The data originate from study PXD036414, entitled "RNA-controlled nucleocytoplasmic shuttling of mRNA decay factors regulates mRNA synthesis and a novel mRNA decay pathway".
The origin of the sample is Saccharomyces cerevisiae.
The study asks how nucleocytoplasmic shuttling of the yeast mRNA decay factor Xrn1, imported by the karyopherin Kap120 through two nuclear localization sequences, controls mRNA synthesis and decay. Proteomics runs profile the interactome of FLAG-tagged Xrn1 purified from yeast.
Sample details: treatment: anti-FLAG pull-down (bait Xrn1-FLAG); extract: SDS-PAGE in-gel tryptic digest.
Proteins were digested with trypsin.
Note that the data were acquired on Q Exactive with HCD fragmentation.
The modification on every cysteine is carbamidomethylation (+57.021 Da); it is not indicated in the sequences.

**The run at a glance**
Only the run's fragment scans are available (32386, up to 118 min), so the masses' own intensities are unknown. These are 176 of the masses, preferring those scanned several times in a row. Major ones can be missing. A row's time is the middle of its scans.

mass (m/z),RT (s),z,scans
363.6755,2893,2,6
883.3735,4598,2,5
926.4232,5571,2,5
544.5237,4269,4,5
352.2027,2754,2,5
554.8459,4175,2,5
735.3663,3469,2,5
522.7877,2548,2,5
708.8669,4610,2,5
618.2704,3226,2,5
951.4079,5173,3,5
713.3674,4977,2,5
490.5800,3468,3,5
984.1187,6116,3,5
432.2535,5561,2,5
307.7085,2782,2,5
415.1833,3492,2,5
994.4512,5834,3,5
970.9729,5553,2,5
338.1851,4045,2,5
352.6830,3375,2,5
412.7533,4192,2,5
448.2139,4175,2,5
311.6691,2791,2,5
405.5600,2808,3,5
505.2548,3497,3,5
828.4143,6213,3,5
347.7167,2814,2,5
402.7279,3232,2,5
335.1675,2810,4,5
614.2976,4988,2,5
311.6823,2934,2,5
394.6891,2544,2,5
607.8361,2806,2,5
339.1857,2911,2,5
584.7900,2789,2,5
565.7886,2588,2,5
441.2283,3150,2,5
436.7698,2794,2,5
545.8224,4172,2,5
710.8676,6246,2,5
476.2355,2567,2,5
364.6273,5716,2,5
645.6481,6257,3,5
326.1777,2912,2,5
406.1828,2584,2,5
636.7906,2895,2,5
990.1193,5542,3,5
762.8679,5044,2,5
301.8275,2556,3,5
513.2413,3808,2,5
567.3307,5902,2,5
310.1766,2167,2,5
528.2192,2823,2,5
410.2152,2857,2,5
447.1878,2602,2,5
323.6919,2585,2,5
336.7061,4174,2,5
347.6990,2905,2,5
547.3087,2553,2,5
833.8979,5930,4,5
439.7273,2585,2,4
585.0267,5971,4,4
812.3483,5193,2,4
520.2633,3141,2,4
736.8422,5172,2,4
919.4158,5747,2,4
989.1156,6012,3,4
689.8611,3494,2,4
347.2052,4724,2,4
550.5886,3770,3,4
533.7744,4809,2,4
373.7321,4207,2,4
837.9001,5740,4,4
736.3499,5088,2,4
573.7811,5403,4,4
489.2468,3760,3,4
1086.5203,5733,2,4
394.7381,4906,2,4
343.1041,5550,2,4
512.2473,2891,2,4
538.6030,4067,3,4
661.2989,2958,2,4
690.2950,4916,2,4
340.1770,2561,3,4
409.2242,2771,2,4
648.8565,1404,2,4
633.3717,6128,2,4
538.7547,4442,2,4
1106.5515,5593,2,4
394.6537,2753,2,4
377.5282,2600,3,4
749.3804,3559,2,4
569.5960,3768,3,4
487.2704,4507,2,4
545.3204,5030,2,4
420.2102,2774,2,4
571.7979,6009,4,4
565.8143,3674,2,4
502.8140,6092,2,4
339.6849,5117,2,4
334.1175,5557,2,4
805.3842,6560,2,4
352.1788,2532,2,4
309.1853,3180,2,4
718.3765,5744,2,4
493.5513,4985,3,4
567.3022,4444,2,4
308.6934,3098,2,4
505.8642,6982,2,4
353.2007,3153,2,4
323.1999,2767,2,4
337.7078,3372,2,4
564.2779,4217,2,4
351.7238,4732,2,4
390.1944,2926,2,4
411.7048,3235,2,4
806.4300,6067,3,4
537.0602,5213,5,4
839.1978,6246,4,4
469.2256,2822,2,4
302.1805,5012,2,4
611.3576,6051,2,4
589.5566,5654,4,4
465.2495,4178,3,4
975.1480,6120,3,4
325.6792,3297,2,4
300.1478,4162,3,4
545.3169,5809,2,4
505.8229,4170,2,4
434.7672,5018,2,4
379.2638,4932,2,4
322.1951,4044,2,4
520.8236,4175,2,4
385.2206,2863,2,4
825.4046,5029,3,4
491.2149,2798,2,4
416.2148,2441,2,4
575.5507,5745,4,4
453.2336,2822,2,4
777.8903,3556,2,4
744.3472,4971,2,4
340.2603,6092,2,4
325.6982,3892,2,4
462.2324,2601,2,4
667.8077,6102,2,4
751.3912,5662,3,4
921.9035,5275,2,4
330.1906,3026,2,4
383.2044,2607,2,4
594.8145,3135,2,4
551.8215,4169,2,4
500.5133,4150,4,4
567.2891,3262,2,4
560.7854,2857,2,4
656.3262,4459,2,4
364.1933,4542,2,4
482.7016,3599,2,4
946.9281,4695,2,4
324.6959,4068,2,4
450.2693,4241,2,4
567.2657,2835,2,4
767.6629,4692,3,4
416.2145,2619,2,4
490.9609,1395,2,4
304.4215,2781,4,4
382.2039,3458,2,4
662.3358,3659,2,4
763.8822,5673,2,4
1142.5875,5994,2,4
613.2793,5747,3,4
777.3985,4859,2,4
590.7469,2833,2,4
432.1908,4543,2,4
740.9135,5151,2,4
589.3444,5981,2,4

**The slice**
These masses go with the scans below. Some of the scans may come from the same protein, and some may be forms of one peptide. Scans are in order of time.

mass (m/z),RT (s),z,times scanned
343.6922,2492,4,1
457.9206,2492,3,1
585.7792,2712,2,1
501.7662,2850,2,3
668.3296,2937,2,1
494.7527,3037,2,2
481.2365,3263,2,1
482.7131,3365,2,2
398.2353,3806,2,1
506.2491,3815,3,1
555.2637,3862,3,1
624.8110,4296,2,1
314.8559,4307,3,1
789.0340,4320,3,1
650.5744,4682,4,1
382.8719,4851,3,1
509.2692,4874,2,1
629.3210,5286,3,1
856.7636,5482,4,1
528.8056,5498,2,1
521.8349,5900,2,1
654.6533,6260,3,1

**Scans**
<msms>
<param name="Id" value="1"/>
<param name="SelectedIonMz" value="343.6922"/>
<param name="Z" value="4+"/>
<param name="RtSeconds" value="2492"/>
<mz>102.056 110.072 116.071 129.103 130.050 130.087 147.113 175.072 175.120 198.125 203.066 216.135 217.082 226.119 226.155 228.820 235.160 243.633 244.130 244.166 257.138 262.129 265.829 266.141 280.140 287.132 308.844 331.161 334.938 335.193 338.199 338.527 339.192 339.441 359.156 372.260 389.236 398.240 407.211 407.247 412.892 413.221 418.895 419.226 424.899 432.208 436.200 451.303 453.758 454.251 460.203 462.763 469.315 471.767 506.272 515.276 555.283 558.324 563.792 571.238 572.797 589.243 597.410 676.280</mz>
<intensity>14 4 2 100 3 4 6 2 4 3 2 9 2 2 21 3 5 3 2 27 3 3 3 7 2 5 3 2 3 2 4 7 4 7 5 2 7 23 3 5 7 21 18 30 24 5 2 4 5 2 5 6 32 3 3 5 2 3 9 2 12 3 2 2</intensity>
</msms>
Assignments: y1 +K = 147.113, y2 +P = 244.166, y3 +K = 372.260, y4 +P = 469.315, y4++ = 235.160, y5 +K = 597.410, y6+++ +S = 228.820, y7++ +E = 407.247, y8++ +E = 471.767, y10++ +DS = 572.797, y11+++ +K = 424.899, b5++ = 280.140, y1-H2O = 129.103, y1-NH3 = 130.087, y2-H2O = 226.155, y4-H2O = 451.303, y7-H2O++ = 398.240, y8-H2O++ = 462.763, y10-H2O++ = 563.792, precursor-H2O++++ = 339.192, internal KDS = 331.161, internal KDSE = 460.203, immonium E = 102.056
Interpretation: VKDSEESKPKPK (prob. 99%)
Source protein: FK506-binding protein 4 (FPR4, Q06205)

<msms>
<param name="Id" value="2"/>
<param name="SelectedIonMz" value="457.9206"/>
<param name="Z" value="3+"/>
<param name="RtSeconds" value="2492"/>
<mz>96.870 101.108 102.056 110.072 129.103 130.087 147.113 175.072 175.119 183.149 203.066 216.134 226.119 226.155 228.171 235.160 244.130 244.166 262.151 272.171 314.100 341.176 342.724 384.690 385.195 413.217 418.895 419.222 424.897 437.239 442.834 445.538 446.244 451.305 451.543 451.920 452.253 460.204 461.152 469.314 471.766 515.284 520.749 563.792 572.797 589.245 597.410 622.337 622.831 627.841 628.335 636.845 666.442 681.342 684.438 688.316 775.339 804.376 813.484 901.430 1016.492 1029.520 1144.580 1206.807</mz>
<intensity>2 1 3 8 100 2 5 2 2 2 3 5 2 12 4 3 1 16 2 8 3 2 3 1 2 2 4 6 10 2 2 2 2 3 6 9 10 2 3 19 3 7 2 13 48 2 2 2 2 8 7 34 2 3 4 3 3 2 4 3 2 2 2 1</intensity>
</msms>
The same neutral mass as scan 1, at another charge and at about the same time. Recurring here: that scan's y1, y2, y4, y4++, y5, y8++, y10++ and y11+++.
Assignments: y1 +K = 147.113, y2 +P = 244.166, y4 +PK = 469.314, y4++ = 235.160, y5 +K = 597.410, y6 +S = 684.438, y6++ = 342.724, y7 +E = 813.484, y8++ +E = 471.766, y9++ +S = 515.284, y10 +D = 1144.580, y10++ = 572.797, y11++ +K = 636.845, y11+++ = 424.897, b2 +VK = 228.171, b6 = 688.316, y1-H2O = 129.103, y1-NH3 = 130.087, y2-H2O = 226.155, y4-H2O = 451.305, y10-H2O++ = 563.792, y11-H2O++ = 627.841, y11-NH3++ = 628.335, precursor-H2O+++ = 451.920, internal DS-CO = 175.072, internal DS = 203.066, internal SK = 216.134, internal KD = 244.130, internal KDSE = 460.204, internal DSEE = 461.152, immonium K = 101.108, immonium E = 102.056, precursor-H2O+++ iso1 = 452.253
Interpretation: VKDSEESKPKPK (prob. 99%)
Source protein: FK506-binding protein 4 (FPR4, Q06205)

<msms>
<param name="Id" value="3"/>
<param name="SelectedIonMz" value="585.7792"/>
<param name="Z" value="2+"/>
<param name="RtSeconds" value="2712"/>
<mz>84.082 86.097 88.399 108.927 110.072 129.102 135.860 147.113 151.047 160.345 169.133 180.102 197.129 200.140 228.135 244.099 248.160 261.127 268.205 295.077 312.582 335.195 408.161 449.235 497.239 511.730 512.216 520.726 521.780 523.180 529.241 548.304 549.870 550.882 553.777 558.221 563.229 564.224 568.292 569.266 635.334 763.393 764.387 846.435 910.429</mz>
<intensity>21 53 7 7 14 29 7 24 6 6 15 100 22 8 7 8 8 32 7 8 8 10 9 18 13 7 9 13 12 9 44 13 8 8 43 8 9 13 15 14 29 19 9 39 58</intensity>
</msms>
Assignments: y1 +K = 147.113, y2 +T = 248.160, y3 +S = 335.195, y4 +N = 449.235, y5 +V = 548.304, y6 +S = 635.334, y7 +Q = 763.393, y8 +M[+15.9949] = 910.429, y9++ +M[+15.9949] = 529.241, b2 +IM[+15.9949] = 261.127, b3 +M[+15.9949] = 408.161, y1-H2O = 129.102, y8-CH4SO = 846.435, y9-CH4SO++ = 497.239, y9-NH3++ = 520.726, b2-CH4SO = 197.129, precursor-CH4SO++ = 553.777, internal M[+15.9949]M[+15.9949] = 295.077, immonium K-NH3 = 84.082, immonium L/I = 86.097
Interpretation: IM[+15.9949]M[+15.9949]QSVNSTK (prob. 99%)
Source protein: Anion/proton exchange transporter GEF1 (GEF1, P37020)

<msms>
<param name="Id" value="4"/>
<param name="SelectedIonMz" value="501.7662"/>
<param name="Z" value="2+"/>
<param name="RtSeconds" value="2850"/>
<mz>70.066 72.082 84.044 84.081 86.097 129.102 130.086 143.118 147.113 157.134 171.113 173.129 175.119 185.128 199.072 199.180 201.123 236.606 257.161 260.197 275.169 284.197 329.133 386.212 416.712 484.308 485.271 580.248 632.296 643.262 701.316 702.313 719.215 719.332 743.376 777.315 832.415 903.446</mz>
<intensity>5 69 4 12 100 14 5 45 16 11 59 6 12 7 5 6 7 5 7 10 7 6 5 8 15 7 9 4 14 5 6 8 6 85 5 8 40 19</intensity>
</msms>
Assignments: y1 +K = 147.113, y2 +Q = 275.169, y5 +ENN = 632.296, y6 +S = 719.332, y7 +I = 832.415, y7++ = 416.712, y8 +A = 903.446, b2 +VA = 171.113, b3 +I = 284.197, y1-H2O = 129.102, y1-NH3 = 130.086, y2-H2O = 257.161, y6-H2O = 701.316, a2 = 143.118, internal AI-CO = 157.134, internal IS-CO = 173.129, internal AI = 185.128, internal IS = 201.123, immonium V = 72.082, immonium E-H2O = 84.044, immonium K-NH3 = 84.081, immonium L/I = 86.097
Interpretation: VAISENNQK (prob. 99%)
Source protein: Copper transport protein CTR1 (CTR1, P49573)

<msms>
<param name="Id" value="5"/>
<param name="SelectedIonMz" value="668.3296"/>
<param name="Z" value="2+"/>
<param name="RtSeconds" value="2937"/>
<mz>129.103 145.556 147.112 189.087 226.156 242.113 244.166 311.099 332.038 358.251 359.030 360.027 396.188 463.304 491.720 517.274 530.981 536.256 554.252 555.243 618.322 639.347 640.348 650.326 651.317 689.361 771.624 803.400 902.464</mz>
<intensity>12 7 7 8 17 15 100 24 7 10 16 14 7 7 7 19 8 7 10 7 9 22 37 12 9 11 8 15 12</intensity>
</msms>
Assignments: y5 = 517.274, y6 +T = 618.322, y7 +A = 689.361, y8 +N = 803.400, y9 +V = 902.464, b2 +ST = 189.087, b3-H2O = 242.113
Interpretation: STASSVNATPSSAR (prob. 90%)
Source protein: DNA replication licensing factor MCM3 (MCM3, P24279)

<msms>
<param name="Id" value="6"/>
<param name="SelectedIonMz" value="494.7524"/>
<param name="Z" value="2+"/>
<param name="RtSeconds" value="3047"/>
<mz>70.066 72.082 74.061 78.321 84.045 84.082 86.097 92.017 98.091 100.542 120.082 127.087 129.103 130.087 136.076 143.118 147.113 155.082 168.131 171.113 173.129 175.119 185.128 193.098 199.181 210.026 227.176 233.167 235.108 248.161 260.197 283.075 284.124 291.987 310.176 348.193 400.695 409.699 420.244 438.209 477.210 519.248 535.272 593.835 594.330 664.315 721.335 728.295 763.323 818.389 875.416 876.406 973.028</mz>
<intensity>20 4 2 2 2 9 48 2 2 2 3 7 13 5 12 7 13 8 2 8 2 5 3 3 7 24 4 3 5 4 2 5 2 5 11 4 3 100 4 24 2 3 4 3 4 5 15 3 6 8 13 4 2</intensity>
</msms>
Assignments: y1 +K = 147.113, y2 +T = 248.161, y4 +TA = 420.244, y5 +D = 535.272, y6 +E = 664.315, y7 +G = 721.335, y8 +P = 818.389, y8++ = 409.699, y9 +G = 875.416, y9++ = 438.209, b2 +LG = 171.113, y1-H2O = 129.103, y1-NH3 = 130.087, y8-H2O++ = 400.695, a2 = 143.118, internal GP-CO = 127.087, internal GP = 155.082, internal PGE = 284.124, immonium P = 70.066, immonium T = 74.061, immonium E-H2O = 84.045, immonium K-NH3 = 84.082, immonium L/I = 86.097
Interpretation: LGPGEDTATK (prob. 99%)
Source protein: Sphingosine-1-phosphate lyase (DPL1, Q05567)

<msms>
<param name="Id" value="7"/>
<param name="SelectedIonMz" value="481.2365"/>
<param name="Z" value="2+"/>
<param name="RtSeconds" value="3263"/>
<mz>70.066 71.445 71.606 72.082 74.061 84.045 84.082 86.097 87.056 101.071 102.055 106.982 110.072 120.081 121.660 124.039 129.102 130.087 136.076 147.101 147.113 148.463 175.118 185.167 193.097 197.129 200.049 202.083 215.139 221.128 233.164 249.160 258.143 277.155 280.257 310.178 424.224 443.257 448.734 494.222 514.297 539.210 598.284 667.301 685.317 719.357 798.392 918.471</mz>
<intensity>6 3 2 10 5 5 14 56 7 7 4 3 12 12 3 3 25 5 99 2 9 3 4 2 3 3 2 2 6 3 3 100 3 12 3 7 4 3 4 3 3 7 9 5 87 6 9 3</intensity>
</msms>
Assignments: y1 +K = 147.113, y2 +Y = 310.178, y3 +N = 424.224, y5 +SS = 598.284, y6 +S = 685.317, y7 +I = 798.392, b2 +YI = 277.155, y1-H2O = 129.102, y1-NH3 = 130.087, y4-NH3 = 494.222, y6-H2O = 667.301, a2 = 249.160, internal SN = 202.083, immonium K-NH3 = 84.082, immonium L/I = 86.097, immonium N = 87.056, immonium Y = 136.076
Interpretation: YISSSNYK (prob. 99%)
Source protein: Nicotinate phosphoribosyltransferase (NPT1, P39683)

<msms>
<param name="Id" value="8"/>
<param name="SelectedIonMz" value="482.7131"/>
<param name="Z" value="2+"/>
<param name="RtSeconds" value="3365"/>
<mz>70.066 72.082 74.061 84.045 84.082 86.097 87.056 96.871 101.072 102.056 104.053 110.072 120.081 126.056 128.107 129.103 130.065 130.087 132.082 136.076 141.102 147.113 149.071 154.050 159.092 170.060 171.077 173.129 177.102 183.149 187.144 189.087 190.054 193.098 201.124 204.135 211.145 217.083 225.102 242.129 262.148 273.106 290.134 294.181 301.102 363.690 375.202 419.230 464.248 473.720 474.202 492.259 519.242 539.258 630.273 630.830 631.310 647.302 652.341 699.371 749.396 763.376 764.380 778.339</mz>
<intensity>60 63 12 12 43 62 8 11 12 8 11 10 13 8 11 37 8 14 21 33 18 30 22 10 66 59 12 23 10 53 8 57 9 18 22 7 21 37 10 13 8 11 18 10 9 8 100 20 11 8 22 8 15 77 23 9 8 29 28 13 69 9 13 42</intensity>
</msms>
Assignments: y1 +K = 147.113, y4 +ENE = 519.242, y5 +Q = 647.302, y6 +M = 778.339, y1-H2O = 129.103, y1-NH3 = 130.087, y5-NH3 = 630.273, a2 = 290.134, precursor-NH3++ = 474.202, immonium E-H2O = 84.045, immonium K-NH3 = 84.082, immonium N = 87.056, immonium Q = 101.072, immonium E = 102.056, immonium M = 104.053, immonium W = 159.092
Interpretation: WMQENEK (prob. 99%)
Source protein: Glycolipid 2-alpha-mannosyltransferase (KRE2, P27809)

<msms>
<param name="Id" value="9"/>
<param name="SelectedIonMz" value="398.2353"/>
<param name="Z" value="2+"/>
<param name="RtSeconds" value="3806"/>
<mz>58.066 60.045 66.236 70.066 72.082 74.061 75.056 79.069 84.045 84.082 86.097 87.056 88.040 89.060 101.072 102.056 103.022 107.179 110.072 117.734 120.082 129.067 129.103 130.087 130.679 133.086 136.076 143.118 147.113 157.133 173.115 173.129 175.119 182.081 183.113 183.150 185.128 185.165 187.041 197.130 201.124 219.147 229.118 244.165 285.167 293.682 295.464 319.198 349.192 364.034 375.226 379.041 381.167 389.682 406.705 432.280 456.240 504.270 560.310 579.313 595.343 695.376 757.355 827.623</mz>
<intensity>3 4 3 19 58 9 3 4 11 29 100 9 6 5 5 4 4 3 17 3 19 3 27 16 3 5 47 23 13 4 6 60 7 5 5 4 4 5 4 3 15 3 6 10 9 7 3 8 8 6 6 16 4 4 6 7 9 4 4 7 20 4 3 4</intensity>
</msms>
Assignments: y1 +K = 147.113, y3 +AT = 319.198, y4 +I = 432.280, y5 +Y = 595.343, b2 +SI = 201.124, y1-H2O = 129.103, y1-NH3 = 130.087, b2-H2O = 183.113, a1 = 60.045, a2 = 173.129, internal IA-CO = 157.133, internal IA = 185.128, immonium T = 74.061, immonium K-NH3 = 84.082, immonium L/I = 86.097, immonium Y = 136.076
Interpretation: SIYIATK (prob. 90%)
Source protein: Serine/threonine-protein kinase CLA4 (CLA4, P48562)

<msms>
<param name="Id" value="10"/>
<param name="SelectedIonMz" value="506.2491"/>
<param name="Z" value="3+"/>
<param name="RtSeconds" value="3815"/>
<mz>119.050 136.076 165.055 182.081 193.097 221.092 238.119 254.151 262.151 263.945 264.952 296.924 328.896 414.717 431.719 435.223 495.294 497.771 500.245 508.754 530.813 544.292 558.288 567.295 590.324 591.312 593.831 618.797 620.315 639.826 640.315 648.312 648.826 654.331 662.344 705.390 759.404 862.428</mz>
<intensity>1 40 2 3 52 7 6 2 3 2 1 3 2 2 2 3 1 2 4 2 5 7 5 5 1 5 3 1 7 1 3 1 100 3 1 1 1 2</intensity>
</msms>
Assignments: y2 +SR = 262.151, y5 +TVE = 591.312, y6 +A = 662.344, y7 +P = 759.404, b12-H2O++ = 618.797, precursor-NH3+++ = 500.245
Interpretation: CPASARNPATVESR isolated at M+1 (prob. 70%)
Source protein: Cytoplasmic tRNA 2-thiolation protein 2 (NCS2, P53923), if the peptide is right

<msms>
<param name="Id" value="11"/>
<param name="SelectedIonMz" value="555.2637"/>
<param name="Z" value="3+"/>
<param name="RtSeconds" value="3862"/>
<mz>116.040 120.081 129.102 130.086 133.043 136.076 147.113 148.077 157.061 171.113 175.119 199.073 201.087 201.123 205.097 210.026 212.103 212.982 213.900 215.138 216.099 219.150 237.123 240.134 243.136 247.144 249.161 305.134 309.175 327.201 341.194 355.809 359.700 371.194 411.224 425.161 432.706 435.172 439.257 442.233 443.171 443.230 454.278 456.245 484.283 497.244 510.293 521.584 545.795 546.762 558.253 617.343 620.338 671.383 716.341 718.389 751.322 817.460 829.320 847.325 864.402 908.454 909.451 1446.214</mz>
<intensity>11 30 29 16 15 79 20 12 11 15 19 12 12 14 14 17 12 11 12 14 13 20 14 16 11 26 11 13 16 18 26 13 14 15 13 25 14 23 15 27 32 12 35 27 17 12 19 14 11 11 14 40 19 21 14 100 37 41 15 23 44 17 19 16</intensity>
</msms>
Assignments: y1 +K = 147.113, y3 +GH = 341.194, y4 +I = 454.278, y5 +Y = 617.343, y5++ = 309.175, y6 +T = 718.389, y6++ = 359.700, y7 +V = 817.460, y14+++ = 521.584, b6 = 558.253, b8 +CE = 847.325, y1-H2O = 129.102, y1-NH3 = 130.086, b8-H2O = 829.320, a2 = 171.113, immonium C(cam) = 133.043, immonium Y = 136.076
Interpretation: TPNSGTCEVTYIGHK (prob. 98%)
Source protein: General transcriptional corepressor TUP1 (TUP1, P16649)

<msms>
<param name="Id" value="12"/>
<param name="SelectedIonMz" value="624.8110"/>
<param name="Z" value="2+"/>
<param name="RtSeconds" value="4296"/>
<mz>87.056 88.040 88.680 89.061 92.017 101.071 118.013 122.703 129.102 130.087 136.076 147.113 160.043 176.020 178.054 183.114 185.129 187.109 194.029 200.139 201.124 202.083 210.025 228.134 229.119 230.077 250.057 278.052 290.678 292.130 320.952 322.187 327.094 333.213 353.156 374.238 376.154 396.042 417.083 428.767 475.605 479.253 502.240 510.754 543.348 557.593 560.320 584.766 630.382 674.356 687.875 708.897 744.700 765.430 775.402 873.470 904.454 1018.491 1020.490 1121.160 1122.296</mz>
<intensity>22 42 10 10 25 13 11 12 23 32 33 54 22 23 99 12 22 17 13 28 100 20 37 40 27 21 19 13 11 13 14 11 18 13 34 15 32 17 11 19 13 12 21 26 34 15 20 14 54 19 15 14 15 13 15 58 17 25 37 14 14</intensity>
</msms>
Assignments: y1 +K = 147.113, y3 +SV = 333.213, y5 +PI = 543.348, y6 +S = 630.382, y8 +NE = 873.470, y9++ +M[+15.9949] = 510.754, b2 +DI = 229.119, b3 +M[+15.9949] = 376.154, y1-H2O = 129.102, y1-NH3 = 130.087, y9-NH3++ = 502.240, a1 = 88.040, a2 = 201.124, immonium N = 87.056
Interpretation: DIM[+15.9949]NESPISVK (prob. 99%)
Source protein: Anion/proton exchange transporter GEF1 (GEF1, P37020)

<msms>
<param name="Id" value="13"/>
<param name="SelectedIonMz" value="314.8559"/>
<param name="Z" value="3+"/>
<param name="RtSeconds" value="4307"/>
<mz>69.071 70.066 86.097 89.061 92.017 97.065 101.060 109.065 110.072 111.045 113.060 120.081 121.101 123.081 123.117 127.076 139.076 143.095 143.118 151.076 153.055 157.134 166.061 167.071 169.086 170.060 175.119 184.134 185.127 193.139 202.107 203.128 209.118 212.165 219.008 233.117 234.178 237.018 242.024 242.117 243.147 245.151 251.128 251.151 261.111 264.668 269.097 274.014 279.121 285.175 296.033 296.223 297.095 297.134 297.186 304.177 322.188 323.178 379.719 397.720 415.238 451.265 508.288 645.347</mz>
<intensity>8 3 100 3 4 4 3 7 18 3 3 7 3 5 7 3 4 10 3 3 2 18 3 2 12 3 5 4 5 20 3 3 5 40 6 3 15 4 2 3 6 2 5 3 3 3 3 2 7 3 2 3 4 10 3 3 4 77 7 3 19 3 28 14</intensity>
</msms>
Assignments: y1 +R = 175.119, y3 +YL = 451.265, y4 +G = 508.288, y5 +H = 645.347, y5++ = 323.178, y6++ +I = 379.719, y7++ +A = 415.238, b2 +IA = 185.127, a2 = 157.134, internal IH = 251.151, internal AIH = 322.188, immonium L/I = 86.097, immonium H = 110.072
Interpretation: IAIHGYLR (prob. 99%)
Source protein: Sphingosine-1-phosphate lyase (DPL1, Q05567)

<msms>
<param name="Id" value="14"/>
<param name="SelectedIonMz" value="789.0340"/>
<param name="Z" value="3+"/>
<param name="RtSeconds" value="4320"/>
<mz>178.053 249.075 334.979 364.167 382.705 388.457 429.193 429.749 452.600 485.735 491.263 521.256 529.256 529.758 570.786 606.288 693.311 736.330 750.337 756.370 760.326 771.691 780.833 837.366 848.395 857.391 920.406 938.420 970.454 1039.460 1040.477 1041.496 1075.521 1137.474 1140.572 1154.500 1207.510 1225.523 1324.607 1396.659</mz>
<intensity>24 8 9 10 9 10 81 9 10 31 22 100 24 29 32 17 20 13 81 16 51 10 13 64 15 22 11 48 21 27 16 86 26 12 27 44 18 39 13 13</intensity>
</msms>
Assignments: y4 = 491.263, y5 +D = 606.288, y6 +S = 693.311, y7 +G = 750.337, y8 +S = 837.366, y9 +T = 938.420, y10 +T = 1039.460, y11 +D = 1154.500, y12 +A = 1225.523, y13 +V = 1324.607, b3 +HPE = 364.167, b7 = 760.326, b8 +P = 857.391, b8++ = 429.193, b9 +I = 970.454, b9++ = 485.735, b10 +A = 1041.496, b10++ = 521.256, b11 +V = 1140.572, b11++ = 570.786, y9-H2O = 920.406, y11-NH3 = 1137.474, y12-H2O = 1207.510
Interpretation: HPEPSPDPIAVADTTSGSDQSTR (prob. 99%)
Source protein: Copper transport protein CTR1 (CTR1, P49573)

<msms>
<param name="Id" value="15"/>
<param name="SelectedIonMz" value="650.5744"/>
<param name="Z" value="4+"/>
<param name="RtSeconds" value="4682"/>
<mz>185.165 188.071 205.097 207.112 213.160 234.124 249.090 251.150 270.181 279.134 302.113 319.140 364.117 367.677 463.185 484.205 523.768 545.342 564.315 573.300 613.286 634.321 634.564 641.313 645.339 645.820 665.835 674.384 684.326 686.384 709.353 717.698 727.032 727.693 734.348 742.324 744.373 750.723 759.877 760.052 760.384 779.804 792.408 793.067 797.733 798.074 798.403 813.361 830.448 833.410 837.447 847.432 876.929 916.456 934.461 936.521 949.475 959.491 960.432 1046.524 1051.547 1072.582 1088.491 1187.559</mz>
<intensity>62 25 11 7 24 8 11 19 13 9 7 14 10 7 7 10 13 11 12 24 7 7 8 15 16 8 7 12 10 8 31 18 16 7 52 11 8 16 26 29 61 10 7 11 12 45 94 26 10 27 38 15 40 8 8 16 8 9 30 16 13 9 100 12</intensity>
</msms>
Assignments: y5 = 645.339, y7 +GK = 830.448, y8 +E = 959.491, y9 +I = 1072.582, y11++ +EE = 665.835, y12++ +S = 709.353, y13++ +T = 759.877, y14++ +F = 833.410, y15++ +S = 876.929, b2 +LH = 251.150, b6 = 734.348, b6++ = 367.677, b7 +I = 847.432, b8 +S = 934.461, b8-H2O = 916.456, internal PEEQ = 484.205
Interpretation: LHPEEQISFTSEEIEGKPTHYK (prob. 99%)
Source protein: Nicotinate phosphoribosyltransferase (NPT1, P39683)

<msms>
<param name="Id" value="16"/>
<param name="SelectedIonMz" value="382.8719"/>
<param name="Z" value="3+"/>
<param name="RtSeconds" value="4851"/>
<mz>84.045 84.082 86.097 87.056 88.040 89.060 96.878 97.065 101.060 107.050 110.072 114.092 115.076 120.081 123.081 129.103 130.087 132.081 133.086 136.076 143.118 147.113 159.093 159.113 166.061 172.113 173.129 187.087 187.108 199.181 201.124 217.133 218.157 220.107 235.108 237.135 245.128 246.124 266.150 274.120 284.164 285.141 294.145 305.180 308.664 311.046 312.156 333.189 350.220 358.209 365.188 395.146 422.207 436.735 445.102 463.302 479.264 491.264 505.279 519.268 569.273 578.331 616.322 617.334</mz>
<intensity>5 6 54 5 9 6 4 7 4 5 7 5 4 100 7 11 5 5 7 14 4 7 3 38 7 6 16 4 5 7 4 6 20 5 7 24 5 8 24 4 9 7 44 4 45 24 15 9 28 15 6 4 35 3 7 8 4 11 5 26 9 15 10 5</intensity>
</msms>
Assignments: y1 +K = 147.113, y3 +M[+15.9949]A = 365.188, y4 +G = 422.207, y5 +F = 569.273, y5++ = 285.141, b2 +VH = 237.135, b3 +L = 350.220, b4 +I = 463.302, b5 +D = 578.331, y1-H2O = 129.103, y1-NH3 = 130.087, y2-NH3 = 201.124, y4-CH4SO = 358.209, y5-CH4SO = 505.279, internal HLID = 479.264, immonium K-NH3 = 84.082, immonium L/I = 86.097, immonium D = 88.040, immonium H = 110.072, immonium F = 120.081
Interpretation: VHLIDFGM[+15.9949]AK (prob. 99%)
Source protein: Casein kinase I homolog 2 (YCK2, P23292)

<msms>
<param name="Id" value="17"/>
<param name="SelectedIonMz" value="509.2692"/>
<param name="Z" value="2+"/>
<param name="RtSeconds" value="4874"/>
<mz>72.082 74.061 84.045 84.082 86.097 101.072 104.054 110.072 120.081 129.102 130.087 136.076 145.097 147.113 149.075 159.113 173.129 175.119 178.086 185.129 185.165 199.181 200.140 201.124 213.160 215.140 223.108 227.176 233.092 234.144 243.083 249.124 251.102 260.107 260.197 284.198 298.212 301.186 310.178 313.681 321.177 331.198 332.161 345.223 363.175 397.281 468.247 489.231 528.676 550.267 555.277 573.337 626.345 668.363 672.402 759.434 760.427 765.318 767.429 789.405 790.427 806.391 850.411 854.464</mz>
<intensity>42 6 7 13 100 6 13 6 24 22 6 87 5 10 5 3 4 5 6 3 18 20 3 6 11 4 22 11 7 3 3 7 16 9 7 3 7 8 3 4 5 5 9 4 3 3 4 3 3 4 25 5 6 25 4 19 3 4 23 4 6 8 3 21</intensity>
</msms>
Assignments: y1 +K = 147.113, y2 +S = 234.144, y3 +S = 321.177, y4 +F = 468.247, y5 +S = 555.277, y6 +I = 668.363, y7 +V = 767.429, y8 +S = 854.464, b2 +YS = 251.102, y1-H2O = 129.102, y1-NH3 = 130.087, b2-H2O = 233.092, b3-H2O = 332.161, a2 = 223.108, internal IS-CO = 173.129, internal VI-CO = 185.165, internal IS = 201.124, internal VI = 213.160, immonium V = 72.082, immonium K-NH3 = 84.082, immonium L/I = 86.097, immonium F = 120.081, immonium Y = 136.076
Interpretation: YSVISFSSK (prob. 99%)
Source protein: Sphingosine-1-phosphate lyase (DPL1, Q05567)

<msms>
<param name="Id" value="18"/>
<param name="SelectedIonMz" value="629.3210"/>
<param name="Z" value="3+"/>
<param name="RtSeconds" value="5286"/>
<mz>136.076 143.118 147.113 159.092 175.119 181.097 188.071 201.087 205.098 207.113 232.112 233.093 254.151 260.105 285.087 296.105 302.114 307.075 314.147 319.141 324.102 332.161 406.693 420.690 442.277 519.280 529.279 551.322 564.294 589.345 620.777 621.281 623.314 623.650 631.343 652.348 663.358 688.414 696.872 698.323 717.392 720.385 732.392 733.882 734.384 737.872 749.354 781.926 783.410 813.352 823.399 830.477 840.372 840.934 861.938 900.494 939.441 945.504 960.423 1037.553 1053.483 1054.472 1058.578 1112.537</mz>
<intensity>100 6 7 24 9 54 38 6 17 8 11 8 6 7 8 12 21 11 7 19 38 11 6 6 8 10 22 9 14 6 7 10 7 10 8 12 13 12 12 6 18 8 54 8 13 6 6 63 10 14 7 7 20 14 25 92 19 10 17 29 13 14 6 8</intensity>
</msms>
Assignments: y1 +R = 175.119, y4 +PAV = 442.277, y5 +F = 589.345, y6 +V = 688.414, y8 +PD = 900.494, y9 +H = 1037.553, y9++ = 519.280, y12++ +NQL = 696.872, y13++ +A = 732.392, y14++ +V = 781.926, y15++ +C = 861.938, b2 +YC = 324.102, y11-NH3++ = 631.343, a2 = 296.105, precursor-H2O+++ = 623.314, internal CV-CO = 232.112, internal CV = 260.105, internal ANQ = 314.147, immonium Y = 136.076, precursor-H2O+++ iso1 = 623.650
Interpretation: YCVANQLHPDVFPAVR (prob. 99%)
Source protein: Sphingosine-1-phosphate lyase (DPL1, Q05567)

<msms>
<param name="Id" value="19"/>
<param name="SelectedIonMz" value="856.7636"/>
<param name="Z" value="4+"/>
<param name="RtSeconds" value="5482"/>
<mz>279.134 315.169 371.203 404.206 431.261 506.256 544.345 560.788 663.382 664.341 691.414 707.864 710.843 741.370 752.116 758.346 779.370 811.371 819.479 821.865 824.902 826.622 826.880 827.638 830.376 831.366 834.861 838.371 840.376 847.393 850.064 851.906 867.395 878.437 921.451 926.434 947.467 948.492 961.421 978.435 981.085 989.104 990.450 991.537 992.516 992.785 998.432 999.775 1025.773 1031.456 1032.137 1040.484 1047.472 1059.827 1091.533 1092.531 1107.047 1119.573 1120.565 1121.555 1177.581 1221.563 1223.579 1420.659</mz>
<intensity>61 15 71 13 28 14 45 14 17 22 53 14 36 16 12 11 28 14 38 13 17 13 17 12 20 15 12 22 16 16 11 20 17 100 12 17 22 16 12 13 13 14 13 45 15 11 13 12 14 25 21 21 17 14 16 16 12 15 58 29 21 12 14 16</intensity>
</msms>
Assignments: none made
Interpretation: unidentified

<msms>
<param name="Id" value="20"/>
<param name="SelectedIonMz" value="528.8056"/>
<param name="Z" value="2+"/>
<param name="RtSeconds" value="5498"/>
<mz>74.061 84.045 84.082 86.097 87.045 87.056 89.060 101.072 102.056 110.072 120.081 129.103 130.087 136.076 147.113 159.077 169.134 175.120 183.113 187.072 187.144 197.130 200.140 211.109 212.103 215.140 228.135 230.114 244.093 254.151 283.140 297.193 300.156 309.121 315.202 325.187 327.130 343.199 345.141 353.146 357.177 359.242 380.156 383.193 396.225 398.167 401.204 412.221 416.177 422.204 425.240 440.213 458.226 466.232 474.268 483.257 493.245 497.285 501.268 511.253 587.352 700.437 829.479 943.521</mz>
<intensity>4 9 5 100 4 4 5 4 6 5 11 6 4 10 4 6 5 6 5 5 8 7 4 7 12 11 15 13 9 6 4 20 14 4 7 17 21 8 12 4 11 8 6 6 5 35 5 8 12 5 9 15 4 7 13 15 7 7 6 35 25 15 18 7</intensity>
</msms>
Assignments: y1 +R = 175.120, y3 +AI = 359.242, y4 +D = 474.268, y5 +L = 587.352, y6 +L = 700.437, y7 +E = 829.479, y8 +N = 943.521, b2 +LN = 228.135, b3 +E = 357.177, b2-NH3 = 211.109, a2 = 200.140, internal LDA = 300.156, immonium E-H2O = 84.045, immonium L/I = 86.097, immonium N = 87.056, immonium E = 102.056
Interpretation: LNELLDAIR (prob. 99%)
Source protein: General transcriptional corepressor TUP1 (TUP1, P16649)

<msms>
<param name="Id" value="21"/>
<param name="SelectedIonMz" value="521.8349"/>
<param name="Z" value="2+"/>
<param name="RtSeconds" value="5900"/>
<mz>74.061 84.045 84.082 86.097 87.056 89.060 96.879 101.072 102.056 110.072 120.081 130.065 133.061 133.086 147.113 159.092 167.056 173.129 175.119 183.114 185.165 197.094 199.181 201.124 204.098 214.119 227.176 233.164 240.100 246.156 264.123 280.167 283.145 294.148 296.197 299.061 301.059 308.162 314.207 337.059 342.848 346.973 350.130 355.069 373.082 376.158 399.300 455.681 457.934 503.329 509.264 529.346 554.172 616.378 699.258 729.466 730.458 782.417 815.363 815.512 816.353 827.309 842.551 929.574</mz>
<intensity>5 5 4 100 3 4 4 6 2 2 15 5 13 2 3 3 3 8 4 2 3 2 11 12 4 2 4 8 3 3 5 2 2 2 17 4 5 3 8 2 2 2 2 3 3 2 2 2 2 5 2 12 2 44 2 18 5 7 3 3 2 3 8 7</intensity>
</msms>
Assignments: y1 +R = 175.119, y2 +A = 246.156, y5 +GII = 529.346, y6 +S = 616.378, y7 +I = 729.466, y8 +L = 842.551, y9 +S = 929.574, b2 +LS = 201.124, b3 +L = 314.207, b2-H2O = 183.114, b3-H2O = 296.197, a2 = 173.129, internal LI-CO = 199.181, internal LI = 227.176, immonium L/I = 86.097
Interpretation: LSLISGIIAR (prob. 99%)
Source protein: DNA replication licensing factor MCM3 (MCM3, P24279)

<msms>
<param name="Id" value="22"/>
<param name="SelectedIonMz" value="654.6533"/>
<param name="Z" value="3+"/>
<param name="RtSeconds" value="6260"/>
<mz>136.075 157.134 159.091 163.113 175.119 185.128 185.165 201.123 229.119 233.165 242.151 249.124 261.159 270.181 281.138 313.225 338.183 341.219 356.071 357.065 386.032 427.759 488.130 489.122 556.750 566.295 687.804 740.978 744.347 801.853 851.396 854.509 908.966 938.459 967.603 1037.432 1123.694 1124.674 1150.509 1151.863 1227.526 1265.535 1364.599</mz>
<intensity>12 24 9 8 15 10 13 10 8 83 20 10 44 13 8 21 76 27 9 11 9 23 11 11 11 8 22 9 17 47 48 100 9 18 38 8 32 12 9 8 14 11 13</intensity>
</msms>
Assignments: none made
Interpretation: none found

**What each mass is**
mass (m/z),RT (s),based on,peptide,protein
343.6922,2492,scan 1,VKDSEESKPKPK,FPR4
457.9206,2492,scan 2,VKDSEESKPKPK,FPR4
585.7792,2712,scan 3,IM[+15.9949]M[+15.9949]QSVNSTK,GEF1
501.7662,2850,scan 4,VAISENNQK,CTR1
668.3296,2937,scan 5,STASSVNATPSSAR,MCM3
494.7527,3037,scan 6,LGPGEDTATK,DPL1
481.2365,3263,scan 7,YISSSNYK,NPT1
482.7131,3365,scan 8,WMQENEK,KRE2
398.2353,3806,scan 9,SIYIATK,CLA4
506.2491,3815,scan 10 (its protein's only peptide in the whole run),CPASARNPATVESR isolated at M+1 (uncertain),"NCS2, if the peptide is right (rests on one peptide)"
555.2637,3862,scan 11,TPNSGTCEVTYIGHK,TUP1
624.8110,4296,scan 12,DIM[+15.9949]NESPISVK,GEF1
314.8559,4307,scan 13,IAIHGYLR,DPL1
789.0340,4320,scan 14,HPEPSPDPIAVADTTSGSDQSTR,CTR1
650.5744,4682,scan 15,LHPEEQISFTSEEIEGKPTHYK,NPT1
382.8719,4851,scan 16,VHLIDFGM[+15.9949]AK,YCK2
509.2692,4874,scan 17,YSVISFSSK,DPL1
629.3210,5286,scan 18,YCVANQLHPDVFPAVR,DPL1
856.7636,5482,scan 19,unlabelled,-
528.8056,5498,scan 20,LNELLDAIR,TUP1
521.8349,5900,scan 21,LSLISGIIAR,MCM3
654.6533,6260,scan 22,unlabelled,-

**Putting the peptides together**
- Scans 3 and 12: 2 peptides of Anion/proton exchange transporter GEF1 (GEF1, P37020). These scans cover residues 651-660 and 686-696 of its 779 residues.
- Scans 4 and 14: 2 peptides of Copper transport protein CTR1 (CTR1, P49573). These scans cover residues 315-337 and 346-354 of its 406 residues.
- Scans 5 and 21: 2 peptides of DNA replication licensing factor MCM3 (MCM3, P24279). These scans cover residues 790-803 and 903-912 of its 971 residues.
- Scans 6, 13, 17 and 18: 4 peptides of Sphingosine-1-phosphate lyase (DPL1, Q05567). These scans cover residues 41-48, 191-206, 476-484 and 580-589 of its 589 residues.
- Scans 7 and 15: 2 peptides of Nicotinate phosphoribosyltransferase (NPT1, P39683). These scans cover residues 87-116 of its 429 residues.
- Scans 11 and 20: 2 peptides of General transcriptional corepressor TUP1 (TUP1, P16649). These scans cover residues 12-20 and 616-630 of its 713 residues.